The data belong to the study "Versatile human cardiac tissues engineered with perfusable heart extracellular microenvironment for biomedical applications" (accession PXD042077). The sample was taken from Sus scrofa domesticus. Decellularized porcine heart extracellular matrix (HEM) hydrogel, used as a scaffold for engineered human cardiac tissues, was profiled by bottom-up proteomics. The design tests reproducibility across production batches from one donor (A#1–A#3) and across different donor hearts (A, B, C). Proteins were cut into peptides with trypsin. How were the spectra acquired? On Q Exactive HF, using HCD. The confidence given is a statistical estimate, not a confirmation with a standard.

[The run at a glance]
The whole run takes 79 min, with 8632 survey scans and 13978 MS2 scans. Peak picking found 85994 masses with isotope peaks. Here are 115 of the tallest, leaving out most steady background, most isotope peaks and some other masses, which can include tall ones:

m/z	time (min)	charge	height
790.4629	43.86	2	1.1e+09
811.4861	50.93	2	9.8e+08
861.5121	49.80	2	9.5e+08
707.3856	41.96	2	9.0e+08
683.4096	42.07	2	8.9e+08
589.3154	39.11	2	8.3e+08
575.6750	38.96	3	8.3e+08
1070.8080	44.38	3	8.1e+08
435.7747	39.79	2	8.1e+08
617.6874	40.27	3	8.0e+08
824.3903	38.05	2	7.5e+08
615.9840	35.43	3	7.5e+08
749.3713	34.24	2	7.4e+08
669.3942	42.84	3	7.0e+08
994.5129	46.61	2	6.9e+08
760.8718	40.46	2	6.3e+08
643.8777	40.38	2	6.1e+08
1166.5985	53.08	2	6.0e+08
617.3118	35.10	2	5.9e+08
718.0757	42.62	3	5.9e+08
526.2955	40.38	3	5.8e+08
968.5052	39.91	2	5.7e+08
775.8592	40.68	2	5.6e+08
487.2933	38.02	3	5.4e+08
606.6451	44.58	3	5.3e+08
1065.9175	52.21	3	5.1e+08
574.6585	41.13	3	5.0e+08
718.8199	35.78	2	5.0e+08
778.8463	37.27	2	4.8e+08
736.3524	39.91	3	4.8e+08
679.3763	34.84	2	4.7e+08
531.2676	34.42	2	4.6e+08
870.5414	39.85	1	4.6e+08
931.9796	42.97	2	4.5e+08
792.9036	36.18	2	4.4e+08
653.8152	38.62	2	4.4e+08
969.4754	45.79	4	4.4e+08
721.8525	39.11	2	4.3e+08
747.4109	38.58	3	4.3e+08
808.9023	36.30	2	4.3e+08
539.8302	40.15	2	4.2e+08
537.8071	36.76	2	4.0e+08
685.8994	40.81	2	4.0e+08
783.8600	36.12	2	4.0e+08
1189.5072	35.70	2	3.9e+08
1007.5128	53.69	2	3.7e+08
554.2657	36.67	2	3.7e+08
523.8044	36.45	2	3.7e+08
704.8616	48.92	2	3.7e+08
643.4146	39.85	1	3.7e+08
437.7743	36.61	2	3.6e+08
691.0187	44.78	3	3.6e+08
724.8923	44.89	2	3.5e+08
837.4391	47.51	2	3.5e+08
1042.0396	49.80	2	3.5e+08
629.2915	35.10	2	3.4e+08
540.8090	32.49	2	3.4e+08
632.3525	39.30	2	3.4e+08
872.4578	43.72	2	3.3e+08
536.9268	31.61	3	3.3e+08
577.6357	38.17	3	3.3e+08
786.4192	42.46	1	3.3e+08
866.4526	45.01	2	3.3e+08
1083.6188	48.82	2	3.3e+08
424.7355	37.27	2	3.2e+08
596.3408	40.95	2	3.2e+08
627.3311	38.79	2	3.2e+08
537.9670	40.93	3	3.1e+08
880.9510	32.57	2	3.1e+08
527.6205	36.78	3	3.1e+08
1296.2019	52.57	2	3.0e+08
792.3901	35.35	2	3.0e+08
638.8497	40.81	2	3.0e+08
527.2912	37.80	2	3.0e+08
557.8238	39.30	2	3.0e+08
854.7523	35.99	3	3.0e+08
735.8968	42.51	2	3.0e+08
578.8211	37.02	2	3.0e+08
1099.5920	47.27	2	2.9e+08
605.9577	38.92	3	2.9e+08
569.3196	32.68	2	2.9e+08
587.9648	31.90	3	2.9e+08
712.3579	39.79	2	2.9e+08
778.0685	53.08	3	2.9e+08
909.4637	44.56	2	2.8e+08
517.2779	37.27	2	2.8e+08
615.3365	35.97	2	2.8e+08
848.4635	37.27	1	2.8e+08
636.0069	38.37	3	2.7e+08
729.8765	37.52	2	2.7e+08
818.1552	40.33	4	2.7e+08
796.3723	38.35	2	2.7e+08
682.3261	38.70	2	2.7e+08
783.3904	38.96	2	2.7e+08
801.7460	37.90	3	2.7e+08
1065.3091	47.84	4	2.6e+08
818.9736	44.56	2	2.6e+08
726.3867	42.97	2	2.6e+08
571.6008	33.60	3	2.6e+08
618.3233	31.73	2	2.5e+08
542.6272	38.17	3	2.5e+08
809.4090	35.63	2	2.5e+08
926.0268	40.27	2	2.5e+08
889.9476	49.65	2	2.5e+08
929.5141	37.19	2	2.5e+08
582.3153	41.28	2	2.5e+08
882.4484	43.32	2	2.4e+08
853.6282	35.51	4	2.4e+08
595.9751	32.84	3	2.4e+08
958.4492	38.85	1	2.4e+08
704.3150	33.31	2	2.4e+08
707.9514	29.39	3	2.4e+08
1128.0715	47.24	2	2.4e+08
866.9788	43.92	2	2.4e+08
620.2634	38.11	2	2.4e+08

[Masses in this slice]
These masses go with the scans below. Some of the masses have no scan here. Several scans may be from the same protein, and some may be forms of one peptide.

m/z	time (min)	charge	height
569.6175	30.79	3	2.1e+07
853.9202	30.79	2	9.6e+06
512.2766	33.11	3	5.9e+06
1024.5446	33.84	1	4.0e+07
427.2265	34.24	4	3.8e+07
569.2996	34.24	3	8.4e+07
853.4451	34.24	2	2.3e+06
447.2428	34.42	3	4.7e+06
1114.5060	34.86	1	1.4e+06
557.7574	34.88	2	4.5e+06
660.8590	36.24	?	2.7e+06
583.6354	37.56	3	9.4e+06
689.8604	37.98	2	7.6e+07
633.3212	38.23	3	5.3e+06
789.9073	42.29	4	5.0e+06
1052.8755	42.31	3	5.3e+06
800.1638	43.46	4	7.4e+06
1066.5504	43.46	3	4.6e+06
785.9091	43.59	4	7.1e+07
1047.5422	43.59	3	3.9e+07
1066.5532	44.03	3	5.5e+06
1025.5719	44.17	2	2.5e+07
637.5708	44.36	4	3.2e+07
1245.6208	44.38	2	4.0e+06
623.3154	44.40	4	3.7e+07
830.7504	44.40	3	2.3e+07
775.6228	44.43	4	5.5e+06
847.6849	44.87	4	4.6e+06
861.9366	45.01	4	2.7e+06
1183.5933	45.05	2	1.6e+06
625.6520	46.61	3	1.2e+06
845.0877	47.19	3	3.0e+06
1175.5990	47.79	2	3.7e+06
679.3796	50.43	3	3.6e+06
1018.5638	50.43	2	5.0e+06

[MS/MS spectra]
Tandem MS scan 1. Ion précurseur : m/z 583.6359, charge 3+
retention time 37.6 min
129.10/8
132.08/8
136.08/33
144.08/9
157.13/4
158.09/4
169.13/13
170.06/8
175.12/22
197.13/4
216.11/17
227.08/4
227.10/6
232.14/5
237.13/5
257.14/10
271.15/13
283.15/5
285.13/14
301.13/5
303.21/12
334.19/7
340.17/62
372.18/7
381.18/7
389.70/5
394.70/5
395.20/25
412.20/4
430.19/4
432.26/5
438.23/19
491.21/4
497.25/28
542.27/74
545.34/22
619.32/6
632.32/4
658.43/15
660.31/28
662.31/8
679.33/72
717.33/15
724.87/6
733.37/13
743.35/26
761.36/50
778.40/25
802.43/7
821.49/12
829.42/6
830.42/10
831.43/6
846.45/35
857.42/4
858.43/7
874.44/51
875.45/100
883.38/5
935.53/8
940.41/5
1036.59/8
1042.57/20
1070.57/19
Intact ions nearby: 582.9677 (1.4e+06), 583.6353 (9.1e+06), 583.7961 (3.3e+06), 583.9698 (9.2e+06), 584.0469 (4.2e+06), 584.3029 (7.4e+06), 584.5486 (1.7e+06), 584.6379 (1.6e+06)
Fragment assignments:
  136.08 immonium Y
  158.09 y1-NH3+
  169.13 internal-PV-CO
  175.12 y1+
  197.13 internal-PV
  227.10 internal-PE
  232.14 y2+
  237.13 internal-VH
  257.14 internal-HF-CO
  271.15 b2+
  285.13 internal-HF
  334.19 internal-PVH
  340.17 y5++
  372.18 b6-H2O++
  381.18 b6++
  389.70 y6++
  395.20 y3+
  438.23 y7++
  491.21 internal-PEYT
  497.25 b4+
  542.27 y4+
  632.32 a5+
  660.31 b5+
  662.31 y5-NH3+
  679.33 y5+
  733.37 a6+
  743.35 b6-H2O+
  761.36 b6+
  778.40 y6+
  846.45 a7+
  857.42 b7-NH3+
  858.43 y7-NH3+
  874.44 b7+
  875.45 y7+
  1042.57 a9+
  1070.57 b9+
Possible sequences:
1. [Carbamyl]-ARPEYTLPVHFYGR [leaning, 80%]
2. other [doubtful, 20%]

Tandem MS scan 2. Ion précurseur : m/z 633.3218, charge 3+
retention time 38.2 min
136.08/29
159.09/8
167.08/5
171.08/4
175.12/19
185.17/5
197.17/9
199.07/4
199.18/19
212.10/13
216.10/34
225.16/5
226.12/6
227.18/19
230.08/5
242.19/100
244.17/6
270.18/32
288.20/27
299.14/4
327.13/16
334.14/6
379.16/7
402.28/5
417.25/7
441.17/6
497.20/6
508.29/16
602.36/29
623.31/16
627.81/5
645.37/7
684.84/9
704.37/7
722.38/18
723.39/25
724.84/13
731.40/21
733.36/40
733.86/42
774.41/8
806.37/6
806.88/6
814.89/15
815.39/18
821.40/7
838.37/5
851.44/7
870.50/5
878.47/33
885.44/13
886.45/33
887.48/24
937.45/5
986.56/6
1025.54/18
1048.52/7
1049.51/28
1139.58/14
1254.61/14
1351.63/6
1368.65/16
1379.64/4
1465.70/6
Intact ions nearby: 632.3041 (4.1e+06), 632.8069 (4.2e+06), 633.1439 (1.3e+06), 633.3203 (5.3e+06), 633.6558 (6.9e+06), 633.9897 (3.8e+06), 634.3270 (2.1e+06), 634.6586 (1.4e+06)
Fragment assignments:
  136.08 immonium Y
  175.12 y1+
  212.10 internal-PN
  230.08 internal-ND
  242.19 a2+
  270.18 b2+
  288.20 y2+
  327.13 internal-PND
  334.14 internal-FEG
  417.25 y3+
  441.17 internal-PNDN
  602.36 y5+
  627.81 y10++
  684.84 y11++
  724.84 y12-NH3++
  731.40 y6+
  733.36 y12++
  733.86 y12++ isotope
  806.37 y13-NH3++
  814.89 y13++
  815.39 y13++ isotope
  878.47 y7+
  1025.54 y8+
  1139.58 y9+
  1254.61 y10+
  1351.63 y11-NH3+
  1368.65 y11+
  1465.70 y12+
Possible sequences:
1. [Carbamidomethyl]-VLYPNDNFFEGKELR [leaning, 70%]
2. other [doubtful, 30%]

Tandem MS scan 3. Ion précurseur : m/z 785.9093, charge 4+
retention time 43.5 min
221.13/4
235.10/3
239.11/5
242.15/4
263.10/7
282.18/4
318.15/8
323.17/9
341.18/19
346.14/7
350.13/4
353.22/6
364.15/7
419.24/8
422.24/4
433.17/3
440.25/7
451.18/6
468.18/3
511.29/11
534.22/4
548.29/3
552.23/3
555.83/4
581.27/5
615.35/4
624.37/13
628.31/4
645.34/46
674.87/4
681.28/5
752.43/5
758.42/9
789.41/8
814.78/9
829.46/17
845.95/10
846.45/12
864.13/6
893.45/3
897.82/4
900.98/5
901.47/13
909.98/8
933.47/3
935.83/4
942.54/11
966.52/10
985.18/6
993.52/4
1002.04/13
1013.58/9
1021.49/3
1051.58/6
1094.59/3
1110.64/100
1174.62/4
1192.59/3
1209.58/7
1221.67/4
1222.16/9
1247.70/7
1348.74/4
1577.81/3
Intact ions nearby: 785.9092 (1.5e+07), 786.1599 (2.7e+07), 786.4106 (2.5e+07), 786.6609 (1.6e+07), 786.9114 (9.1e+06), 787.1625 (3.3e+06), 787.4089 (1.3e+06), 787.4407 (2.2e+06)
Fragment assignments:
  239.11 internal-TH
  242.15 internal-IQ
  263.10 internal-FD
  282.18 internal-PAL
  318.15 b3-H2O+
  323.17 y5++
  341.18 internal-PDK
  346.14 internal-FDT-H2O
  350.13 internal-SFD
  353.22 internal-PALA
  364.15 internal-FDT
  419.24 y3+
  433.17 b4-H2O+
  440.25 internal-PDKV
  451.18 b4+
  468.18 internal-NDTH
  511.29 internal-PDKVA
  534.22 b5-H2O+
  548.29 y4+
  552.23 b5+
  615.35 y11-H2O++
  624.37 internal-PDKVAI
  628.31 y5-NH3+
  645.34 y5+
  674.87 y12++
  681.28 b6-H2O+
  758.42 y6+
  789.41 y14++
  814.78 y22+++
  829.46 y7+
  845.95 y15++
  846.45 y15++ isotope
  900.98 y16-H2O++
  901.47 y16-NH3++
  909.98 y16++
  935.83 y25+++
  942.54 y8+
  966.52 y17++
  993.52 y18-NH3++
  1002.04 y18++
  1013.58 y9+
  1051.58 y19++
  1110.64 y10+
  1209.58 b11+
  1221.67 y22++
  1222.16 y22++ isotope
  1247.70 y11+
  1348.74 y12+
  1577.81 y14+
Possible sequences:
1. TSFDTFPDKVAIQLNDTHPALAIPELMR [confident, 99%]

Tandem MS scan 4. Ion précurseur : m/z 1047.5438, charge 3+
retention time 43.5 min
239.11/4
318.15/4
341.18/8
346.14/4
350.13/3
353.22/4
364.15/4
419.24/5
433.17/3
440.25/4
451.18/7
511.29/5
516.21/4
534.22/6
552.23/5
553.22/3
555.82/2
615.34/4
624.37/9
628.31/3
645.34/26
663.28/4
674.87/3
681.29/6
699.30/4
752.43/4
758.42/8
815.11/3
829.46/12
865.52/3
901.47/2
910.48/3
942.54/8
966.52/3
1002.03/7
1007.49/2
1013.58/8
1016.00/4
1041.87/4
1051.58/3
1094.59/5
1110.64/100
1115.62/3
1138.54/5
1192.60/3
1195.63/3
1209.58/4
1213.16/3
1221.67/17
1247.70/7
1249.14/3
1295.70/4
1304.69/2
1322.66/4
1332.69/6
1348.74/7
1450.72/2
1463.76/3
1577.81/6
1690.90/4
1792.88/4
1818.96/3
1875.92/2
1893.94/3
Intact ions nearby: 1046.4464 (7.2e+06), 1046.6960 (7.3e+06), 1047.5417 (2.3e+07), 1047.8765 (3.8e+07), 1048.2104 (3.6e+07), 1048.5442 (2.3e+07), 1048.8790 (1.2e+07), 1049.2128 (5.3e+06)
The same neutral mass as scan 3, in a different charge state and at about the same time. Shared peaks include that scan's y11+, y12+, y12++, y14+, y17++, y18++, y19++ and y22++.
Fragment assignments:
  239.11 internal-TH
  318.15 b3-H2O+
  341.18 internal-PDK
  346.14 internal-FDT-H2O
  350.13 internal-SFD
  353.22 internal-PALA
  364.15 internal-FDT
  419.24 y3+
  433.17 b4-H2O+
  440.25 internal-PDKV
  451.18 b4+
  511.29 internal-PDKVA
  534.22 b5-H2O+
  552.23 b5+
  555.82 y10++
  615.34 y11-H2O++
  624.37 internal-PDKVAI
  628.31 y5-NH3+
  645.34 y5+
  674.87 y12++
  681.29 b6-H2O+
  699.30 b6+
  758.42 y6+
  829.46 y7+
  901.47 y16-NH3++
  942.54 y8+
  966.52 y17++
  1002.03 y18++
  1013.58 y9+
  1016.00 b18++
  1041.87 parent-NH3+++
  1051.58 y19++
  1110.64 y10+
  1115.62 y20++
  1138.54 b10+
  1209.58 b11+
  1213.16 y22-NH3++
  1221.67 y22++
  1247.70 y11+
  1322.66 b12+
  1348.74 y12+
  1450.72 b13+
  1463.76 y13+
  1577.81 y14+
  1690.90 y15+
  1792.88 b16+
  1818.96 y16+
  1875.92 b17-H2O+
  1893.94 b17+
Possible sequences:
1. TSFDTFPDKVAIQLNDTHPALAIPELMR [confident, 99%]

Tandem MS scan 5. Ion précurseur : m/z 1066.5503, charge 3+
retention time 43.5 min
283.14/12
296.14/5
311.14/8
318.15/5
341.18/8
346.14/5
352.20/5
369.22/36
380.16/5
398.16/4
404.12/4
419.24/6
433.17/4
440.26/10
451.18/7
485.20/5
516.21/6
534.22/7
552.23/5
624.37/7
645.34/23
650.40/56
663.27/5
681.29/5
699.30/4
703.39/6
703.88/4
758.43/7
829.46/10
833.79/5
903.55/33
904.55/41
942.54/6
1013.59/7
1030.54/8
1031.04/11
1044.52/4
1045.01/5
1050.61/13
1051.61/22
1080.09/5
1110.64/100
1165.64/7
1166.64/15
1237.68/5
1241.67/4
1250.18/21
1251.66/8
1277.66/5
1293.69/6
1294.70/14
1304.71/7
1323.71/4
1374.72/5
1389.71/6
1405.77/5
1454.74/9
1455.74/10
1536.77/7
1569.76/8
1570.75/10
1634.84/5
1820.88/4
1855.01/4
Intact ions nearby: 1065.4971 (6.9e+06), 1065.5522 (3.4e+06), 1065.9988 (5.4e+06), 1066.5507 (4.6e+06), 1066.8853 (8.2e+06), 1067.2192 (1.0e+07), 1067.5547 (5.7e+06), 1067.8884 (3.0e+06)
Compared with scan 4, the neutral mass is about 57.02 Da heavier. Shared peaks include scan 4's b6+, y3+, y5+, y6+, y7+, y8+, y9+ and y10+. Shifted by that mass, divided by the ion's charge: scan 4's b18++ to 1044.52, y11+ to 1304.71, y12+ to 1405.77, y12++ to 703.39, y14+ to 1634.84.
Fragment assignments:
  318.15 b3-H2O+
  341.18 internal-PDK
  419.24 y3+
  433.17 b4-H2O+
  451.18 b4+
  534.22 b5-H2O+
  552.23 b5+
  624.37 internal-PDKVAI
  645.34 y5+
  681.29 b6-H2O+
  699.30 b6+
  703.39 y12++
  758.43 y6+
  829.46 y7+
  942.54 y8+
  1013.59 y9+
  1030.54 y18++
  1031.04 y18++ isotope
  1044.52 b18++
  1080.09 y19++
  1110.64 y10+
  1241.67 y22-NH3++
  1250.18 y22++
  1304.71 y11+
  1323.71 y23++
  1405.77 y12+
  1634.84 y14+
Possible sequences:
1. TSFDTFPDKVAIQLNDTH[Carbamidomethyl]PALAIPELMR [fairly confident, 90%]

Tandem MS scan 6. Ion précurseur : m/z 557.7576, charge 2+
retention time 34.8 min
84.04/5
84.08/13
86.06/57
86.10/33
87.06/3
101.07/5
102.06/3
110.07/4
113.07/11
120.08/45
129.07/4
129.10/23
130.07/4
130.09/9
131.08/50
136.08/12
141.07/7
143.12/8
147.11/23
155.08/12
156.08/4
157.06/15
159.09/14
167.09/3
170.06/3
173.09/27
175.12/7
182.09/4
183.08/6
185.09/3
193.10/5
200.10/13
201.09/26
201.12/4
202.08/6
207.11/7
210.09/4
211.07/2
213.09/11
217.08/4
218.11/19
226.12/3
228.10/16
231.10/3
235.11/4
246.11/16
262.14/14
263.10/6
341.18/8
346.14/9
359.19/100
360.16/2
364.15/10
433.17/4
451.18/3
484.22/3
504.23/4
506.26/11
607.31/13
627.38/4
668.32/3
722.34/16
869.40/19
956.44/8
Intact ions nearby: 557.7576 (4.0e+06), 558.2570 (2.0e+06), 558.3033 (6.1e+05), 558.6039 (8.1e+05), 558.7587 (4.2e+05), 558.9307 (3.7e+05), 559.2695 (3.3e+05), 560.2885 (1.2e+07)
Fragment assignments:
  84.08 immonium K-NH3
  120.08 immonium F
  129.10 y1-H2O+
  130.09 y1-NH3+
  131.08 a1+
  147.11 y1+
  185.09 internal-PD-CO
  207.11 internal-SF-CO
  213.09 internal-PD
  217.08 internal-DT
  218.11 a2+
  228.10 b2-H2O+
  235.11 internal-SF
  246.11 b2+
  262.14 y2+
  263.10 internal-FD
  341.18 y3-H2O+
  346.14 internal-FDT-H2O
  359.19 y3+
  360.16 internal-FPD
  364.15 internal-FDT
  451.18 internal-SFDT
  506.26 y4+
  607.31 y5+
  722.34 y6+
  869.40 y7+
  956.44 y8+
Possible sequences:
1. [Carbamidomethyl]-TSFDTFPDK [fairly confident, 85%]
2. other [doubtful, 15%]

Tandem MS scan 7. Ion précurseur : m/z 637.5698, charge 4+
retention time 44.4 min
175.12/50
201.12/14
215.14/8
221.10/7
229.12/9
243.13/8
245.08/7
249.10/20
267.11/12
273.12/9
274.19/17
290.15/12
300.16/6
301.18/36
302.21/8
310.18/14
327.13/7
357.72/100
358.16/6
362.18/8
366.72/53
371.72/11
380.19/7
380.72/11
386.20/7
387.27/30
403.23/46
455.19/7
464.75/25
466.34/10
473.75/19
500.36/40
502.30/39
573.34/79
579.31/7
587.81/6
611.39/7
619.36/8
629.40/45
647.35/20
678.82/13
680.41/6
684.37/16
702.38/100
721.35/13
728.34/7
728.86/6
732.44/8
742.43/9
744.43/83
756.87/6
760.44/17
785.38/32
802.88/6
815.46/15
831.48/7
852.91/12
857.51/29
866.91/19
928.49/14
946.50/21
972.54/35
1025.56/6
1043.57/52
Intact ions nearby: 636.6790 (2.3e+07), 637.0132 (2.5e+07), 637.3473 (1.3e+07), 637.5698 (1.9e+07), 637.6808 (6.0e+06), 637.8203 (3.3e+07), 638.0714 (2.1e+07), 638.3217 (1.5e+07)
Fragment assignments:
  175.12 y1+
  273.12 y2-NH3+
  290.15 y2+
  300.16 internal-EAV
  327.13 internal-PND
  386.20 y3-NH3+
  403.23 y3+
  455.19 b4+
  502.30 y4+
  573.34 y5+
  587.81 y11-NH3++
  678.82 b11++
  684.37 y6-H2O+
  702.38 y6+
  756.87 b13++
  785.38 b14++
  815.46 y7+
  866.91 b15++
Possible sequences:
1. [Carbamidomethyl]-APNDFKLHDFNVGGYIEAVLDR [leaning, 75%]
2. other [doubtful, 25%]

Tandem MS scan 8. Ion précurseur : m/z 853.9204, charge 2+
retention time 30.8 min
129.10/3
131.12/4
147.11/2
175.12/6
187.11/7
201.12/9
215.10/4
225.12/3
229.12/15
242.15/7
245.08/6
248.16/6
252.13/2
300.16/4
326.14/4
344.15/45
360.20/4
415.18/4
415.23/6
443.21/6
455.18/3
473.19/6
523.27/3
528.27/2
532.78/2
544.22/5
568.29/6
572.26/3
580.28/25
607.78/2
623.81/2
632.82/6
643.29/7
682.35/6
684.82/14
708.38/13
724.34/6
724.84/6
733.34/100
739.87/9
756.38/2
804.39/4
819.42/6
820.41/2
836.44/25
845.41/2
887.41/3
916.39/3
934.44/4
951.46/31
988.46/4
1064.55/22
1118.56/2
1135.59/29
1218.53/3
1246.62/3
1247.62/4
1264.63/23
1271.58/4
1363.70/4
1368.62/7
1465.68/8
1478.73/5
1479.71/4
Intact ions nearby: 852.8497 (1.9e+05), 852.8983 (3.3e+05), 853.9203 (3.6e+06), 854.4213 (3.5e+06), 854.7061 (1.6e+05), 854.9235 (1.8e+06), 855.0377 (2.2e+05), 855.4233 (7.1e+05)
Fragment assignments:
  175.12 y1+
  187.11 internal-DV-CO
  201.12 a2+
  215.10 internal-DV
  229.12 b2+
  245.08 internal-ED
  300.16 internal-VEA
  326.14 b3-H2O+
  344.15 b3+
  360.20 y3+
  415.18 internal-DVEA
  443.21 b4+
  473.19 internal-EDVE
  523.27 y4+
  532.78 y9++
  568.29 y10++
  572.26 b5+
  580.28 y5+
  623.81 y11-H2O++
  632.82 y11++
  643.29 b6+
  682.35 y12++
  708.38 y6+
  739.87 y13++
  756.38 b7+
  804.39 y14++
  819.42 y7-NH3+
  836.44 y7+
  845.41 parent-NH3++
  934.44 y8-NH3+
  951.46 y8+
  1064.55 y9+
  1118.56 y10-NH3+
  1135.59 y10+
  1246.62 y11-H2O+
  1247.62 y11-H2O+ isotope
  1264.63 y11+
  1363.70 y12+
  1478.73 y13+
Possible sequences:
1. VEDVEALDQKGYNAR [confident, 99%]

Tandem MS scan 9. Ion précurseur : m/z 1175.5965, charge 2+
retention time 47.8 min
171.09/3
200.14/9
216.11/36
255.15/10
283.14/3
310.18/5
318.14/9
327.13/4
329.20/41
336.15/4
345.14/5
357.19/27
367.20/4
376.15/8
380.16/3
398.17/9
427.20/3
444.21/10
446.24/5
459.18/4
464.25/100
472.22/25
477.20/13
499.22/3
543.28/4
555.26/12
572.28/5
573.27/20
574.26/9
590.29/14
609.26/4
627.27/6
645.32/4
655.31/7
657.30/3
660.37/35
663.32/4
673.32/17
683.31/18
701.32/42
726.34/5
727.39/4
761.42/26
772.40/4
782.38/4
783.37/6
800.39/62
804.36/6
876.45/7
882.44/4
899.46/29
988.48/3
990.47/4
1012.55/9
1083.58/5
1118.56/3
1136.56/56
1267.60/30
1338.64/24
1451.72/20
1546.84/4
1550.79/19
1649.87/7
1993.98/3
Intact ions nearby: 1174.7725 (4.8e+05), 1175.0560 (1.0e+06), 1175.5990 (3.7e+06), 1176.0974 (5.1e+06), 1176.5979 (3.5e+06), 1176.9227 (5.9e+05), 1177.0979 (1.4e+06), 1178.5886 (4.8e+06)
Fragment assignments:
  216.11 a1+
  310.18 y2+
  318.14 internal-PGY
  327.13 internal-DTQ-H2O
  329.20 a2+
  345.14 internal-DTQ
  357.19 b2+
  367.20 y3+
  376.15 internal-PYD
  444.21 internal-DTQV
  446.24 y4-H2O+
  464.25 y4+
  472.22 b3+
  477.20 internal-PYDT
  555.26 b4-H2O+
  573.27 b4+
  660.37 y6+
  673.32 internal-PYDTPV
  683.31 b5-H2O+
  701.32 b5+
  761.42 y7+
  772.40 a6+
  782.38 b6-H2O+
  783.37 b6-NH3+
  800.39 b6+
  876.45 y8+
  882.44 b7-NH3+
  899.46 b7+
  1012.55 b8+
  1083.58 b9+
  1118.56 y10-H2O+
  1136.56 y10+
  1267.60 y11+
  1338.64 y12+
  1451.72 y13+
  1550.79 y14+
  1649.87 y15+
  1993.98 y18+
Possible sequences:
1. [Carbamidomethyl]-WLDTQVVLAMPYDTPVPGYK [leaning, 75%]
2. other [doubtful, 25%]

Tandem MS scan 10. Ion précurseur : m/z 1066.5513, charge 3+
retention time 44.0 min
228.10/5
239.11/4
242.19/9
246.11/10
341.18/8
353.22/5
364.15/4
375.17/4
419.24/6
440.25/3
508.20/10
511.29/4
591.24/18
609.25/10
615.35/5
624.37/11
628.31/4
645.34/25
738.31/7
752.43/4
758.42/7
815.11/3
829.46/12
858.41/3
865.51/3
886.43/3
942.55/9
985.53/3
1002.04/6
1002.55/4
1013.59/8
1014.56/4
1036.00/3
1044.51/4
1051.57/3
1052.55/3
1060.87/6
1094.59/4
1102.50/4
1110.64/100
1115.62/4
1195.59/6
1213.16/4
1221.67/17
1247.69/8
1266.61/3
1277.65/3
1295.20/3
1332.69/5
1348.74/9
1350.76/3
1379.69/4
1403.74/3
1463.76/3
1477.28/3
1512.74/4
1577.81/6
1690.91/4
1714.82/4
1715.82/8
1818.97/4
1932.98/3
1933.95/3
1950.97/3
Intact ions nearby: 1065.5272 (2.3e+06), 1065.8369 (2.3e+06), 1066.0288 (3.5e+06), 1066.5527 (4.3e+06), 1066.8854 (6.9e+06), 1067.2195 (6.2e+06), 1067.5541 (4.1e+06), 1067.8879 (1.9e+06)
The same precursor as scan 5. A modification may sit on another residue here, which would move the fragments between the two sites. Recurring here: that scan's b18++, y3+, y5+, y6+, y7+, y8+, y9+ and y10+.
Fragment assignments:
  228.10 b2-H2O+
  239.11 internal-TH
  246.11 b2+
  341.18 internal-PDK
  353.22 internal-PALA
  364.15 internal-FDT
  375.17 b3-H2O+
  419.24 y3+
  440.25 internal-PDKV
  508.20 b4+
  511.29 internal-PDKVA
  591.24 b5-H2O+
  609.25 b5+
  615.35 y11-H2O++
  624.37 internal-PDKVAI
  628.31 y5-NH3+
  645.34 y5+
  738.31 b6-H2O+
  758.42 y6+
  829.46 y7+
  942.55 y8+
  1002.04 y18++
  1013.59 y9+
  1036.00 b18-NH3++
  1044.51 b18++
  1051.57 y19++
  1060.87 parent-NH3+++
  1110.64 y10+
  1115.62 y20++
  1213.16 y22-NH3++
  1221.67 y22++
  1247.69 y11+
  1266.61 b11+
  1295.20 y23++
  1348.74 y12+
  1379.69 b12+
  1463.76 y13+
  1577.81 y14+
  1690.91 y15+
  1818.97 y16+
  1950.97 b17+
Possible sequences:
1. [Carbamidomethyl]-TSFDTFPDKVAIQLNDTHPALAIPELMR [leaning, 75%]
2. other [doubtful, 25%]

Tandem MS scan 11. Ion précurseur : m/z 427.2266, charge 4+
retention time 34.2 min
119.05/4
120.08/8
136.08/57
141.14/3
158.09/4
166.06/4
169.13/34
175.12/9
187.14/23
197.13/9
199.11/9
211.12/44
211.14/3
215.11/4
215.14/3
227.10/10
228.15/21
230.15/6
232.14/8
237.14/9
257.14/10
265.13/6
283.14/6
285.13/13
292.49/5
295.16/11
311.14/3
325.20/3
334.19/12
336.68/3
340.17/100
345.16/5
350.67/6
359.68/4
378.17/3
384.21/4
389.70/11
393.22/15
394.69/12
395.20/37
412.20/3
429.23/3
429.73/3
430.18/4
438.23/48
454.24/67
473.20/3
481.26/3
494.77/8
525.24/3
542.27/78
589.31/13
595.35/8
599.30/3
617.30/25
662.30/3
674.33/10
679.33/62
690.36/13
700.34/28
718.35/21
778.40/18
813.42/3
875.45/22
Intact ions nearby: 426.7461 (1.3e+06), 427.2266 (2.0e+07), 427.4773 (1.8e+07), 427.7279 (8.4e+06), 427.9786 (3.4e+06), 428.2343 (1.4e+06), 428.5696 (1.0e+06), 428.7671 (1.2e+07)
Fragment assignments:
  120.08 immonium F
  136.08 immonium Y
  158.09 y1-NH3+
  169.13 internal-PV-CO
  175.12 y1+
  187.14 internal-TL-CO
  197.13 internal-PV
  199.11 internal-PE-CO
  211.12 b2-NH3+
  211.14 internal-LP
  215.11 y2-NH3+
  215.14 internal-TL
  227.10 internal-PE
  228.15 b2+
  232.14 y2+
  237.14 internal-VH
  257.14 internal-HF-CO
  283.14 internal-FY-CO
  285.13 internal-HF
  292.49 y7+++
  311.14 internal-FY
  325.20 b3+
  334.19 internal-PVH
  340.17 y5++
  350.67 b6-H2O++
  359.68 b6++
  378.17 y3-NH3+
  389.70 y6++
  395.20 y3+
  438.23 y7++
  454.24 b4+
  481.26 internal-PVHF
  494.77 y8++
  525.24 y4-NH3+
  542.27 y4+
  589.31 a5+
  599.30 b5-H2O+
  617.30 b5+
  662.30 y5-NH3+
  679.33 y5+
  690.36 a6+
  700.34 b6-H2O+
  718.35 b6+
  778.40 y6+
  813.42 b7-H2O+
  875.45 y7+
Possible sequences:
1. ARPEYTLPVHFYGR [confident, 99%]

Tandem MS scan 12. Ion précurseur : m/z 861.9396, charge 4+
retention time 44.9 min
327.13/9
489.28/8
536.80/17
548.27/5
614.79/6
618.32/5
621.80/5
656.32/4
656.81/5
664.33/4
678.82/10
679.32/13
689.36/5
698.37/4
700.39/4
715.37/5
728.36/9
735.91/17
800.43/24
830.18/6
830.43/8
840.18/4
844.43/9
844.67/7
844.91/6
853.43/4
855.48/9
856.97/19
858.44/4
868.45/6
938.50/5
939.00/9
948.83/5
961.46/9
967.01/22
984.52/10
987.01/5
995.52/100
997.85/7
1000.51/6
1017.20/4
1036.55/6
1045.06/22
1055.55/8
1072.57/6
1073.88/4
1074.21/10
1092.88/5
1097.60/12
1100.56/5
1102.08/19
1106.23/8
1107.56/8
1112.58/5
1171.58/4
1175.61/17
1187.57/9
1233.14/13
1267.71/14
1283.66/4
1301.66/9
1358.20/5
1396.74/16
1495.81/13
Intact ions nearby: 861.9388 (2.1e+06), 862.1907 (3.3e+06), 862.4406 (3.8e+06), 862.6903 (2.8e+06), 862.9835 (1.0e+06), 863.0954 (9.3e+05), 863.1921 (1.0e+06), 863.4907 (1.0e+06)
Fragment assignments:
  327.13 internal-PND
  489.28 y4+
  536.80 y9++
  548.27 b9++
  618.32 y5+
  621.80 b10++
  678.82 b11++
  679.32 b11++ isotope
  689.36 y6+
  700.39 y12++
  728.36 b12++
  735.91 y13++
  800.43 y14++
  856.97 y15++
  938.50 y16++
  939.00 y16++ isotope
  967.01 y17++
  987.01 y18-NH3++
  995.52 y18++
  1036.55 y19-NH3++
  1045.06 y19++
  1055.55 y9-NH3+
  1073.88 y28+++
  1074.21 y28+++ isotope
  1102.08 y20++
  1106.23 y29+++
  1175.61 y21++
  1233.14 y22++
  1283.66 y11-NH3+
  1301.66 y23++
  1358.20 y24++
Possible sequences:
1. [Carbamidomethyl]-APNDFKLHDFNVGGYIEAVLDRNLAENISR [leaning, 75%]
2. other [doubtful, 25%]

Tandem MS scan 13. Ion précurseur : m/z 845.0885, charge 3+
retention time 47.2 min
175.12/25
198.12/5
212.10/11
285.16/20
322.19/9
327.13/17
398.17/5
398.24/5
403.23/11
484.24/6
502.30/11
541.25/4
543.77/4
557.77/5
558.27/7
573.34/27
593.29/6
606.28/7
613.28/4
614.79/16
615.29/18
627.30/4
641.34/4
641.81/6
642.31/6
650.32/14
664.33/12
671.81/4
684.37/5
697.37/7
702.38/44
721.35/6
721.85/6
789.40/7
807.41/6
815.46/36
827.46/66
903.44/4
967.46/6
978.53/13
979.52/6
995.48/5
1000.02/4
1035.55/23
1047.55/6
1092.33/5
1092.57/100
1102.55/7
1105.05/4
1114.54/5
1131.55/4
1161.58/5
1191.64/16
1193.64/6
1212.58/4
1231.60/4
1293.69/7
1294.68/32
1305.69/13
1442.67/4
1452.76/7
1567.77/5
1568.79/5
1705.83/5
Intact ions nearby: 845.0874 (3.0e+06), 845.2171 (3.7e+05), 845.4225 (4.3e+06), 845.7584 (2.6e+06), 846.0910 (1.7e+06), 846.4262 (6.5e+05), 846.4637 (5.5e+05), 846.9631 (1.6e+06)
Fragment assignments:
  175.12 y1+
  212.10 b2+
  327.13 internal-PND
  403.23 y3+
  502.30 y4+
  541.25 b9++
  573.34 y5+
  606.28 b10-NH3++
  614.79 b10++
  615.29 b10++ isotope
  671.81 b11++
  684.37 y6-H2O+
  702.38 y6+
  721.35 b12++
  721.85 b12++ isotope
  815.46 y7+
  978.53 y8+
  1035.55 y9+
  1092.57 y10+
  1161.58 y20++
  1191.64 y11+
  1305.69 y12+
  1452.76 y13+
  1567.77 y14+
Possible sequences:
1. [Carbamyl]-APNDFKLHDFNVGGYIEAVLDR [leaning, 75%]
2. other [doubtful, 25%]

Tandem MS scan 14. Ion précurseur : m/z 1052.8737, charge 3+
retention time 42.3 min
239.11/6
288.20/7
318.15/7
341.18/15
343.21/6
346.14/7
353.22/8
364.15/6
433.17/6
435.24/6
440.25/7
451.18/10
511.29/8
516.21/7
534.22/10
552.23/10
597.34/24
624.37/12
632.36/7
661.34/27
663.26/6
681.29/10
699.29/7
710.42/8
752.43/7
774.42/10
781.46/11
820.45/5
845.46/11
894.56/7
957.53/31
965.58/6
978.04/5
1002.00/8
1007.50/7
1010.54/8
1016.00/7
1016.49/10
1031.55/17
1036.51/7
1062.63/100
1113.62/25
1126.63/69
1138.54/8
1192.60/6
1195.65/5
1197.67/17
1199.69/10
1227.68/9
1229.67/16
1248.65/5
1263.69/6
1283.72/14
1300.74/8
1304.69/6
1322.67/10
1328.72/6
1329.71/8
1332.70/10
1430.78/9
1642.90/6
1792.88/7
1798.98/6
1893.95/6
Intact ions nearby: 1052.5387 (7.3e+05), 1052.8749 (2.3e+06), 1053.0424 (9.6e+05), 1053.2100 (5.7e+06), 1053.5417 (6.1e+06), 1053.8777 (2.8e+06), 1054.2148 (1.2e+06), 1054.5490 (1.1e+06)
Relative to scan 4, the neutral mass is about 15.99 Da heavier. Shared peaks include scan 4's b4+, b5+, b6+, b10+, b12+, b16+ and b18++. Moved by the same mass: that scan's y3+ to 435.24, y5+ to 661.34, y6+ to 774.42, y7+ to 845.46, y10+ to 1126.63.
Fragment assignments:
  318.15 b3-H2O+
  341.18 internal-PDK
  346.14 internal-FDT-H2O
  353.22 internal-PALA
  364.15 internal-FDT
  433.17 b4-H2O+
  435.24 y3+
  440.25 internal-PDKV
  451.18 b4+
  511.29 internal-PDKVA
  534.22 b5-H2O+
  552.23 b5+
  597.34 y5-CH4SO+
  624.37 internal-PDKVAI
  661.34 y5+
  681.29 b6-H2O+
  699.29 b6+
  710.42 y6-CH4SO+
  774.42 y6+
  781.46 y7-CH4SO+
  845.46 y7+
  965.58 y9-CH4SO+
  1016.00 b18++
  1016.49 b18++ isotope
  1062.63 y10-CH4SO+
  1126.63 y10+
  1138.54 b10+
  1197.67 y22-CH4SO++
  1199.69 y11-CH4SO+
  1229.67 y22++
  1248.65 b23++
  1263.69 y11+
  1300.74 y12-CH4SO+
  1322.67 b12+
  1642.90 y15-CH4SO+
  1792.88 b16+
Possible sequences:
1. TSFDTFPDKVAIQLNDTHPALAIPELM[Oxidation]R [fairly confident, 90%]
Probable second peptide in the scan: VMAENEFGIGVPVETVDAVK [z=2] - y9+ 957.53, y11+ 1113.62, y13+ 1283.72, y14+ 1430.78

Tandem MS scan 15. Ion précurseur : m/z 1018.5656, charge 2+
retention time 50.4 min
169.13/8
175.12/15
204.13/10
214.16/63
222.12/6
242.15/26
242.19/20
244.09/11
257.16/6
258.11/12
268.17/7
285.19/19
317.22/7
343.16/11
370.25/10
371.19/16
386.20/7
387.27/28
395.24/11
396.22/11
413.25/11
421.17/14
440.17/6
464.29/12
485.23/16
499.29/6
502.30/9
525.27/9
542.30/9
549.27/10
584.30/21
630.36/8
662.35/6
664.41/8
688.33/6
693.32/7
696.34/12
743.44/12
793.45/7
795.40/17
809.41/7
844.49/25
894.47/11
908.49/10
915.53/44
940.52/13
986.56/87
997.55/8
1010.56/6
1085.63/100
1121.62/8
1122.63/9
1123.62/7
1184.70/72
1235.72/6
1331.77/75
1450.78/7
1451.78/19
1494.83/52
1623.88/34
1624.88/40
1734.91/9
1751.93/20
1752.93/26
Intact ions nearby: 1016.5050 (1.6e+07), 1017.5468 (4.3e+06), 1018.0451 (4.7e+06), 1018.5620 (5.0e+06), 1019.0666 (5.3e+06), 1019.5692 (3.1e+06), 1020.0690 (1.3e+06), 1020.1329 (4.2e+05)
Fragment assignments:
  175.12 y1+
  214.16 internal-LQ-CO
  242.15 internal-LQ
  244.09 internal-QD
  257.16 internal-KQ
  258.11 internal-QE
  268.17 b2-NH3+
  285.19 b2+
  343.16 internal-QDV
  370.25 y3-NH3+
  386.20 internal-KQE
  387.27 y3+
  395.24 b3-H2O+
  396.22 b3-NH3+
  413.25 b3+
  421.17 internal-QEY
  502.30 y4+
  525.27 b4-NH3+
  542.30 b4+
  549.27 internal-KQEY
  630.36 y5+
  688.33 b5-NH3+
  743.44 y6+
  844.49 y7+
  915.53 y8+
  940.52 y16++
  986.56 y9+
  1085.63 y10+
  1184.70 y11+
  1331.77 y12+
  1494.83 y13+
  1623.88 y14+
  1624.88 y14+ isotope
  1734.91 y15-NH3+
  1751.93 y15+
  1752.93 y15+ isotope
Possible sequences:
1. [Carbamyl]-LKQEYFVVAATLQDVIR [fairly confident, 90%]

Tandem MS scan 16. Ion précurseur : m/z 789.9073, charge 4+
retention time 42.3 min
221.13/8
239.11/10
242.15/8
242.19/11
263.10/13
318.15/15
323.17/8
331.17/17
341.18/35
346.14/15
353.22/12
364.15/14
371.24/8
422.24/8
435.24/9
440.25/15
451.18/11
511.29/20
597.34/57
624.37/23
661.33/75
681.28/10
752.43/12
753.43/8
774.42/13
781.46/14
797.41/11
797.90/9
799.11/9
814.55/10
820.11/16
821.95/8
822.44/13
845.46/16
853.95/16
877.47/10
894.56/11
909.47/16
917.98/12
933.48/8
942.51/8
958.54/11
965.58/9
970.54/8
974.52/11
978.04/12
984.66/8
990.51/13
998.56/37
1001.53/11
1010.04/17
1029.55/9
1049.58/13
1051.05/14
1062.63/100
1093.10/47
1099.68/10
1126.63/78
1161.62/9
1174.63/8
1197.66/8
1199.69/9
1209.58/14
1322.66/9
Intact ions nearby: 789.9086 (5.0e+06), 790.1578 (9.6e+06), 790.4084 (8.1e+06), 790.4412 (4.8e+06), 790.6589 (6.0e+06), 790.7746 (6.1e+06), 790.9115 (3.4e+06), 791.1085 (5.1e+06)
Same neutral mass as scan 14, at another charge and at about the same time. Shared peaks include that scan's b4+, b12+, y3+, y5+, y6+, y7+ and y10+.
Fragment assignments:
  318.15 b3-H2O+
  331.17 y5++
  341.18 internal-PDK
  346.14 internal-FDT-H2O
  353.22 internal-PALA
  364.15 internal-FDT
  371.24 y3-CH4SO+
  435.24 y3+
  440.25 internal-PDKV
  451.18 b4+
  511.29 internal-PDKVA
  597.34 y5-CH4SO+
  624.37 internal-PDKVAI
  661.33 y5+
  681.28 b6-H2O+
  774.42 y6+
  781.46 y7-CH4SO+
  797.41 y14++
  820.11 y22+++
  821.95 y15-CH4SO++
  822.44 y15-CH4SO++ isotope
  845.46 y7+
  853.95 y15++
  909.47 y16-NH3++
  917.98 y16++
  958.54 y8+
  965.58 y9-CH4SO+
  974.52 y17++
  978.04 y18-CH4SO++
  1001.53 y18-NH3++
  1010.04 y18++
  1051.05 y19-NH3++
  1062.63 y10-CH4SO+
  1126.63 y10+
  1199.69 y11-CH4SO+
  1209.58 b11+
  1322.66 b12+
Possible sequences:
1. TSFDTFPDKVAIQLNDTHPALAIPELM[Oxidation]R [fairly confident, 90%]

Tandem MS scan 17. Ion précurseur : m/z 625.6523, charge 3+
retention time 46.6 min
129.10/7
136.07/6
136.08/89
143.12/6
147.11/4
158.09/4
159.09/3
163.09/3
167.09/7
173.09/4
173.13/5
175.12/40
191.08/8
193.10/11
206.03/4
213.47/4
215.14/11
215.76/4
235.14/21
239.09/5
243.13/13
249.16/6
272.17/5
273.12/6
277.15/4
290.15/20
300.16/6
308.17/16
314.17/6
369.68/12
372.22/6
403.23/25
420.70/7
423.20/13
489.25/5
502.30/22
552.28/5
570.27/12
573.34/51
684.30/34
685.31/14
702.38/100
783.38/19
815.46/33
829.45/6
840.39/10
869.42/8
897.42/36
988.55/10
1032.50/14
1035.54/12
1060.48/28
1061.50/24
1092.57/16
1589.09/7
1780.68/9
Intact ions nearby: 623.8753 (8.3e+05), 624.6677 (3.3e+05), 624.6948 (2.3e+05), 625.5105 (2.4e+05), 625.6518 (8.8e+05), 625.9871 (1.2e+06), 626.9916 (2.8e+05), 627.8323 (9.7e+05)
Fragment assignments:
  136.08 immonium Y
  143.12 a1+
  158.09 y1-NH3+
  175.12 y1+
  215.14 internal-IE-CO
  243.13 internal-IE
  273.12 y2-NH3+
  290.15 y2+
  300.16 internal-EAV
  308.17 b2+
  314.17 internal-IEA
  403.23 y3+
  420.70 b7++
  423.20 b3+
  502.30 y4+
  570.27 b4+
  573.34 y5+
  684.30 b5+
  702.38 y6+
  783.38 b6+
  815.46 y7+
  840.39 b7+
  897.42 b8+
  1032.50 a9+
  1035.54 y9+
  1060.48 b9+
  1092.57 y10+
Possible sequences:
1. [Carbamidomethyl]-LHDFNVGGYIEAVLDR [leaning, 65%]
2. LH[Carbamidomethyl]DFNVGGYIEAVLDR [doubtful, 10%]
3. other [doubtful, 25%]
Localization is not certain.

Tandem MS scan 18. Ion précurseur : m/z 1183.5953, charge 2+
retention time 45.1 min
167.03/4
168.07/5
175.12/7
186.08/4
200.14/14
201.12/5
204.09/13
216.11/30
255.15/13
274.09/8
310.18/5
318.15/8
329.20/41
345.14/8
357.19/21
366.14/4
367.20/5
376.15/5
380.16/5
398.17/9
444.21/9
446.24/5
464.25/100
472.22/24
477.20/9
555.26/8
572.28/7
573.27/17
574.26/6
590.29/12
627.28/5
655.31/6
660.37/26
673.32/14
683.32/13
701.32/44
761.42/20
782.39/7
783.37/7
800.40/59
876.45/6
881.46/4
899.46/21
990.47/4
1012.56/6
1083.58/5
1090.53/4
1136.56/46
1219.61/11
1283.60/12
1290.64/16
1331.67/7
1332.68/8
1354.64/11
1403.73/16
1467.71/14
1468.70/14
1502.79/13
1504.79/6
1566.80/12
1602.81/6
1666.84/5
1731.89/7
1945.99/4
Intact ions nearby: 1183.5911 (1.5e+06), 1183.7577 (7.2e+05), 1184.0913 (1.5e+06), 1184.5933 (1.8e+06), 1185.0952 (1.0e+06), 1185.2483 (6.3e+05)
Fragment assignments:
  216.11 a1+
  310.18 y2+
  318.15 internal-PGY
  329.20 a2+
  345.14 internal-DTQ
  357.19 b2+
  367.20 y3+
  376.15 internal-PYD
  444.21 internal-DTQV
  446.24 y4-H2O+
  464.25 y4+
  472.22 b3+
  477.20 internal-PYDT
  555.26 b4-H2O+
  573.27 b4+
  660.37 y6+
  673.32 internal-PYDTPV
  683.32 b5-H2O+
  701.32 b5+
  761.42 y7+
  782.39 b6-H2O+
  783.37 b6-NH3+
  800.40 b6+
  876.45 y8+
  881.46 b7-H2O+
  899.46 b7+
  1012.56 b8+
  1083.58 b9+
  1136.56 y10+
  1283.60 y11+
  1290.64 y12-CH4SO+
  1354.64 y12+
  1403.73 y13-CH4SO+
  1467.71 y13+
  1468.70 y13+ isotope
  1502.79 y14-CH4SO+
  1566.80 y14+
  1945.99 y18-CH4SO+
Possible sequences:
1. [Carbamidomethyl]-WLDTQVVLAM[Oxidation]PYDTPVPGYK [leaning, 75%]
2. other [doubtful, 25%]

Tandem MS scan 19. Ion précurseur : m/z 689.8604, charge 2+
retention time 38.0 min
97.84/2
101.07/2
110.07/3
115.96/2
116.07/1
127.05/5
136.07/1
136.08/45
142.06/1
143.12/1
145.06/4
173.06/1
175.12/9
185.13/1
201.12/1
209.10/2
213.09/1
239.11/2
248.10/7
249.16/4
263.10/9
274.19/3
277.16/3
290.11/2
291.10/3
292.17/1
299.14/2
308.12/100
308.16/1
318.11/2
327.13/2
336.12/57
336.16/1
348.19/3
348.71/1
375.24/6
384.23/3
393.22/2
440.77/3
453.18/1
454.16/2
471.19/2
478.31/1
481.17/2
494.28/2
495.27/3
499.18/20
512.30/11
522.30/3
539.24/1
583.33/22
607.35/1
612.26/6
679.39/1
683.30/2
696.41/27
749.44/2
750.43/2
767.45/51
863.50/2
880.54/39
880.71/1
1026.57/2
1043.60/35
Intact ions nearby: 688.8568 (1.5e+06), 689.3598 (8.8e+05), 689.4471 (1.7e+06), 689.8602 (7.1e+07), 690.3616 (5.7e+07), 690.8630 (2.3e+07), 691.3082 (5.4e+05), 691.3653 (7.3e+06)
Fragment assignments:
  110.07 immonium H
  136.08 immonium Y
  145.06 a1+
  173.06 b1+
  175.12 y1+
  185.13 internal-LA
  201.12 internal-TV
  209.10 internal-AH
  239.11 internal-HT
  249.16 internal-YL-CO
  274.19 y2+
  277.16 internal-YL
  292.17 y5++
  299.14 internal-YY-CO
  308.12 a2+
  318.11 b2-H2O+
  327.13 internal-YY
  336.12 b2+
  348.19 internal-YLA
  348.71 y6++
  375.24 y3+
  384.23 y7++
  393.22 internal-ALAH
  440.77 y8++
  471.19 a3+
  481.17 b3-H2O+
  495.27 y4-NH3+
  499.18 b3+
  512.30 y4+
  522.30 y9++
  583.33 y5+
  612.26 b4+
  679.39 y6-NH3+
  683.30 b5+
  696.41 y6+
  749.44 y7-H2O+
  750.43 y7-NH3+
  767.45 y7+
  863.50 y8-NH3+
  880.54 y8+
  1026.57 y9-NH3+
  1043.60 y9+
Possible sequences:
1. [Carbamidomethyl]-DYYLALAHTVR [fairly confident, 85%]
2. other [doubtful, 15%]

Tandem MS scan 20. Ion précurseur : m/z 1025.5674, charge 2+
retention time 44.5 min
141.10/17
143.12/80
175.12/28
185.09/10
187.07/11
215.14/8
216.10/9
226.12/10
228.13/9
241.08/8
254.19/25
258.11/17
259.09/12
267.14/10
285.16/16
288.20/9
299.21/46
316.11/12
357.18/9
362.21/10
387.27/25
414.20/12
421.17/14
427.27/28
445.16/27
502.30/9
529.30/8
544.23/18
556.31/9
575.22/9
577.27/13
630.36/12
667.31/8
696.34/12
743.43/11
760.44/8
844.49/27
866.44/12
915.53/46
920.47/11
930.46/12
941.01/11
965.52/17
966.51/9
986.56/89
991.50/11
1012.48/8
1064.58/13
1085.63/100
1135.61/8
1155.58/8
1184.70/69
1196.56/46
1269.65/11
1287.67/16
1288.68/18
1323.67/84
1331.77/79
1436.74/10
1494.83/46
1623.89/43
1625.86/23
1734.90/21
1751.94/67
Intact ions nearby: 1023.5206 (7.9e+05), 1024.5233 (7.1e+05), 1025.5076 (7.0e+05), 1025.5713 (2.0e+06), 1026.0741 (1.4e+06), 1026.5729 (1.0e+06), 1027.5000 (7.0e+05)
Against scan 15, the neutral mass is about 14.00 Da heavier. Recurring here: scan 15's y8+, y9+, y10+, y11+, y12+, y13+, y14+ and y15+. Moved by the same mass: that scan's b4+ to 556.31.
Fragment assignments:
  143.12 a1+
  175.12 y1+
  215.14 internal-TL
  258.11 internal-QE
  288.20 y2+
  299.21 b2+
  357.18 internal-LQD
  387.27 y3+
  421.17 internal-QEY
  427.27 b3+
  502.30 y4+
  556.31 b4+
  630.36 y5+
  743.43 y6+
  844.49 y7+
  866.44 b6+
  915.53 y8+
  965.52 b7+
  986.56 y9+
  1064.58 b8+
  1085.63 y10+
  1135.61 b9+
  1184.70 y11+
  1331.77 y12+
  1494.83 y13+
  1623.89 y14+
  1734.90 y15-NH3+
  1751.94 y15+
Possible sequences:
1. [Carbamidomethyl]-LKQEYFVVAATLQDVIR [leaning, 70%]
2. other [doubtful, 30%]

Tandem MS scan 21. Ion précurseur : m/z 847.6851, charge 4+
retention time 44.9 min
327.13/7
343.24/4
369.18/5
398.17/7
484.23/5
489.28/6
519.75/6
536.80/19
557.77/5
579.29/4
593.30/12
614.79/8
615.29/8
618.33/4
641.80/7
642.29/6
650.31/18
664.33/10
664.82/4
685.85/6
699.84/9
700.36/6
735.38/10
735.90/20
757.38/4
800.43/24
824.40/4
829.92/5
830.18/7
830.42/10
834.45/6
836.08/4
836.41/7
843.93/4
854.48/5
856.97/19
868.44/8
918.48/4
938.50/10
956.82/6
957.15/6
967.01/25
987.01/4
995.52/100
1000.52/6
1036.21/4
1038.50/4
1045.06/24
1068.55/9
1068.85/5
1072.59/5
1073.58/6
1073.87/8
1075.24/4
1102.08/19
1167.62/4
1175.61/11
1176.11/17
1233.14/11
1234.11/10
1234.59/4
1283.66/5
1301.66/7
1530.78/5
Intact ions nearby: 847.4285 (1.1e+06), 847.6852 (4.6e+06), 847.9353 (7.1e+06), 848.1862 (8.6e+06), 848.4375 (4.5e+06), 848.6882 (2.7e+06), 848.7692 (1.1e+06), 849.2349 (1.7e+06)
Fragment assignments:
  327.13 internal-PND
  398.17 b4+
  489.28 y4+
  519.75 b9++
  536.80 y9++
  618.33 y5+
  641.80 b11-NH3++
  650.31 b11++
  699.84 b12++
  735.90 y13++
  800.43 y14++
  829.92 y29++++
  830.18 y29++++ isotope
  830.42 y29++++ 2nd isotope
  856.97 y15++
  938.50 y16++
  967.01 y17++
  987.01 y18-NH3++
  995.52 y18++
  1038.50 b9+
  1045.06 y19++
  1072.59 y9+
  1073.58 y9+ isotope
  1073.87 y28+++
  1102.08 y20++
  1175.61 y21++
  1176.11 y21++ isotope
  1283.66 y11-NH3+
  1301.66 y23++
Possible sequences:
1. APNDFKLHDFNVGGYIEAVLDRNLAENISR [confident, 99%]

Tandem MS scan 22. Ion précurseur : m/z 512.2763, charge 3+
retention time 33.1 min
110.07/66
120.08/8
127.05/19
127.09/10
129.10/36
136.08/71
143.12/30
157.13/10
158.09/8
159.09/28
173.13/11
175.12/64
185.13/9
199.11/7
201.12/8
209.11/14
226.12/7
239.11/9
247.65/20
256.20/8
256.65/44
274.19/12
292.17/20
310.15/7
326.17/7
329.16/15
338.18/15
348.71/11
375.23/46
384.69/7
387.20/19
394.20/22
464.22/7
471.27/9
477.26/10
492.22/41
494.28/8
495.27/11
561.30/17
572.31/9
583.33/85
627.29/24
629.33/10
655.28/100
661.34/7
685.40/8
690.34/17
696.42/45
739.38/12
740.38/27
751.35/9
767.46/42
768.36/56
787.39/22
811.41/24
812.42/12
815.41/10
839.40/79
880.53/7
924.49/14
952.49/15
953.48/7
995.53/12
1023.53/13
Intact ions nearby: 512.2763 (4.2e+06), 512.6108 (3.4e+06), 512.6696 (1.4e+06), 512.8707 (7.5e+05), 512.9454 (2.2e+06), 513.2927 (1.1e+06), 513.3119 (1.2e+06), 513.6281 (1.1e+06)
Compared with scan 19, this peptide measures about 156.10 Da heavier. Shared peaks include scan 19's y1+, y2+, y3+, y5+, y5++, y6+, y6++ and y7+. Moved by the same mass: scan 19's b1+ to 329.16 (b2+ here), b2+ to 492.22 (b3+ here), b3+ to 655.28 (b4+ here), b5+ to 839.40 (b6+ here).
Fragment assignments:
  110.07 immonium H
  136.08 immonium Y
  157.13 internal-LA-CO
  158.09 y1-NH3+
  173.13 internal-TV-CO
  175.12 y1+
  185.13 internal-LA
  201.12 internal-TV
  209.11 internal-AH
  239.11 internal-HT
  247.65 y4-H2O++
  256.65 y4++
  274.19 y2+
  292.17 y5++
  310.15 internal-AHT
  329.16 b2+
  338.18 internal-HTV
  348.71 y6++
  375.23 y3+
  384.69 b5++
  464.22 a3+
  492.22 b3+
  494.28 y4-H2O+
  495.27 y4-NH3+
  583.33 y5+
  627.29 a4+
  655.28 b4+
  696.42 y6+
  767.46 y7+
  811.41 a6+
  839.40 b6+
  924.49 a7+
  952.49 b7+
  995.53 a8+
  1023.53 b8+
Possible sequences:
1. [Carbamidomethyl]-RDYYLALAHTVR [leaning, 65%]
2. other [doubtful, 35%]

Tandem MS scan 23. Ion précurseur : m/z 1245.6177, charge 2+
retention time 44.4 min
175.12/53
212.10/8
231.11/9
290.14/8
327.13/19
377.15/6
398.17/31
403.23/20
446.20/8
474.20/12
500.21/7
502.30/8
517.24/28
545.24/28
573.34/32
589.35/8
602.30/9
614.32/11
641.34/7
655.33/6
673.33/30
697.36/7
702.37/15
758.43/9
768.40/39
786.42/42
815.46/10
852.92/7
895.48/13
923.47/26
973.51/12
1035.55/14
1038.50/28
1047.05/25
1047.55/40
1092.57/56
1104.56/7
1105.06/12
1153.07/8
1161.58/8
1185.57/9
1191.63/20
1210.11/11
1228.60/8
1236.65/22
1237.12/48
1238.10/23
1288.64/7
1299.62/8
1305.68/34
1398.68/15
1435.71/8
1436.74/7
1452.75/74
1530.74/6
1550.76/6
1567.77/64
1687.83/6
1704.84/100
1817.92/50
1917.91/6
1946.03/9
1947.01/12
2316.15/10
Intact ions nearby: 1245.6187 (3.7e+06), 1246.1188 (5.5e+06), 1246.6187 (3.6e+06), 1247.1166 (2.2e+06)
Compared with scan 21, the neutral mass is about 897.49 Da lighter. Shared peaks include that scan's b4+ and b9+. Shifted by that mass, divided by the ion's charge: that scan's y23++ to 852.92 (y15++ here).
Fragment assignments:
  175.12 y1+
  212.10 internal-PN
  290.14 y2+
  327.13 internal-PND
  377.15 internal-NDF
  398.17 b4+
  403.23 y3+
  474.20 internal-PNDF
  502.30 y4+
  517.24 a5+
  545.24 b5+
  573.34 y5+
  655.33 b6-H2O+
  673.33 b6+
  702.37 y6+
  768.40 b7-H2O+
  786.42 b7+
  815.46 y7+
  852.92 y15++
  895.48 a8+
  923.47 b8+
  973.51 y17++
  1035.55 y9+
  1038.50 b9+
  1047.05 y18++
  1047.55 y18++ isotope
  1092.57 y10+
  1104.56 y19++
  1105.06 y19++ isotope
  1153.07 y20-NH3++
  1161.58 y20++
  1185.57 b10+
  1191.63 y11+
  1210.11 y21++
  1299.62 b11+
  1305.68 y12+
  1398.68 b12+
  1435.71 y13-NH3+
  1452.75 y13+
  1567.77 y14+
  1704.84 y15+
  1817.92 y16+
  1917.91 b17+
  1946.03 y17+
  2316.15 b21+
Possible sequences:
1. APNDFKLHDFNVGGYIEAVLDR [fairly confident, 90%]

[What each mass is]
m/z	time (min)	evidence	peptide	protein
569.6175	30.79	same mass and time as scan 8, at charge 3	VEDVEALDQKGYNAR	a variant or close relative of Alpha-1,4 glucan phosphorylase (A0A4X1V5I1)
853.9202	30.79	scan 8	VEDVEALDQKGYNAR	a variant or close relative of Alpha-1,4 glucan phosphorylase (A0A4X1V5I1)
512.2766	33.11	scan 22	[Carbamidomethyl]-RDYYLALAHTVR (uncertain)	Alpha-1,4 glucan phosphorylase (A0A4X1V5I1), if the peptide is right
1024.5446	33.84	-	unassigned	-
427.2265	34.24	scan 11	ARPEYTLPVHFYGR	Alpha-1,4 glucan phosphorylase (A0A4X1V5I1)
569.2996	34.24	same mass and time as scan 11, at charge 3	ARPEYTLPVHFYGR	Alpha-1,4 glucan phosphorylase (A0A4X1V5I1)
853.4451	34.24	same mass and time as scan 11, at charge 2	ARPEYTLPVHFYGR	Alpha-1,4 glucan phosphorylase (A0A4X1V5I1)
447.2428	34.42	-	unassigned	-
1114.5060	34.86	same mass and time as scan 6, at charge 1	[Carbamidomethyl]-TSFDTFPDK	Alpha-1,4 glucan phosphorylase (A0A4X1V5I1)
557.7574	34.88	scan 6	[Carbamidomethyl]-TSFDTFPDK	Alpha-1,4 glucan phosphorylase (A0A4X1V5I1)
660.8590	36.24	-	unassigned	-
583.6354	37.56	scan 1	[Carbamyl]-ARPEYTLPVHFYGR (uncertain)	Alpha-1,4 glucan phosphorylase (A0A4X1V5I1), if the peptide is right
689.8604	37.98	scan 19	[Carbamidomethyl]-DYYLALAHTVR	Alpha-1,4 glucan phosphorylase (A0A4X1V5I1)
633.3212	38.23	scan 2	[Carbamidomethyl]-VLYPNDNFFEGKELR (uncertain)	Alpha-1,4 glucan phosphorylase (A0A4X1V5I1), if the peptide is right
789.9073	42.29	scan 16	TSFDTFPDKVAIQLNDTHPALAIPELM[Oxidation]R	Alpha-1,4 glucan phosphorylase (A0A4X1V5I1)
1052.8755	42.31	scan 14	TSFDTFPDKVAIQLNDTHPALAIPELM[Oxidation]R	Alpha-1,4 glucan phosphorylase (A0A4X1V5I1)
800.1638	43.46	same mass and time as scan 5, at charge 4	TSFDTFPDKVAIQLNDTH[Carbamidomethyl]PALAIPELMR	Alpha-1,4 glucan phosphorylase (A0A4X1V5I1)
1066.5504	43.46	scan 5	TSFDTFPDKVAIQLNDTH[Carbamidomethyl]PALAIPELMR	Alpha-1,4 glucan phosphorylase (A0A4X1V5I1)
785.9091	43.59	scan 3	TSFDTFPDKVAIQLNDTHPALAIPELMR	Alpha-1,4 glucan phosphorylase (A0A4X1V5I1)
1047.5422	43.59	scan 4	TSFDTFPDKVAIQLNDTHPALAIPELMR	Alpha-1,4 glucan phosphorylase (A0A4X1V5I1)
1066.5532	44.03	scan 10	[Carbamidomethyl]-TSFDTFPDKVAIQLNDTHPALAIPELMR (uncertain)	Alpha-1,4 glucan phosphorylase (A0A4X1V5I1), if the peptide is right
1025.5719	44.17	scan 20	[Carbamidomethyl]-LKQEYFVVAATLQDVIR (uncertain)	Alpha-1,4 glucan phosphorylase (A0A4X1V5I1), if the peptide is right
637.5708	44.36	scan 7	[Carbamidomethyl]-APNDFKLHDFNVGGYIEAVLDR (uncertain)	Alpha-1,4 glucan phosphorylase (A0A4X1V5I1), if the peptide is right
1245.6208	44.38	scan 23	APNDFKLHDFNVGGYIEAVLDR	Alpha-1,4 glucan phosphorylase (A0A4X1V5I1)
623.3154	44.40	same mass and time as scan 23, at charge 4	APNDFKLHDFNVGGYIEAVLDR	Alpha-1,4 glucan phosphorylase (A0A4X1V5I1)
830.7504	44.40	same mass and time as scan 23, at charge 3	APNDFKLHDFNVGGYIEAVLDR	Alpha-1,4 glucan phosphorylase (A0A4X1V5I1)
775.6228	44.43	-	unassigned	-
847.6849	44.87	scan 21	APNDFKLHDFNVGGYIEAVLDRNLAENISR	Alpha-1,4 glucan phosphorylase (A0A4X1V5I1)
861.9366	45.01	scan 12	[Carbamidomethyl]-APNDFKLHDFNVGGYIEAVLDRNLAENISR (uncertain)	Alpha-1,4 glucan phosphorylase (A0A4X1V5I1), if the peptide is right
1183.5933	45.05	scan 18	[Carbamidomethyl]-WLDTQVVLAM[Oxidation]PYDTPVPGYK (uncertain)	Alpha-1,4 glucan phosphorylase (A0A4X1V5I1), if the peptide is right
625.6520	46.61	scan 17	[Carbamidomethyl]-LHDFNVGGYIEAVLDR (uncertain)	Alpha-1,4 glucan phosphorylase (A0A4X1V5I1), if the peptide is right
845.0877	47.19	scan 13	[Carbamyl]-APNDFKLHDFNVGGYIEAVLDR (uncertain)	Alpha-1,4 glucan phosphorylase (A0A4X1V5I1), if the peptide is right
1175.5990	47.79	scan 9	[Carbamidomethyl]-WLDTQVVLAMPYDTPVPGYK (uncertain)	Alpha-1,4 glucan phosphorylase (A0A4X1V5I1), if the peptide is right
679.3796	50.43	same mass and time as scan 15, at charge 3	[Carbamyl]-LKQEYFVVAATLQDVIR	Alpha-1,4 glucan phosphorylase (A0A4X1V5I1)
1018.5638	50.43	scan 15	[Carbamyl]-LKQEYFVVAATLQDVIR	Alpha-1,4 glucan phosphorylase (A0A4X1V5I1)

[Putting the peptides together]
- Scans 3, 4, 5, 6, 8, 11, 14, 15, 16, 19, 21 and 23: 8 peptides of Alpha-1,4 glucan phosphorylase (A0A4X1V5I1) or of its close relatives. Scans 1, 2, 7, 9, 10, 12, 13, 17, 18, 20 and 22 may belong here too.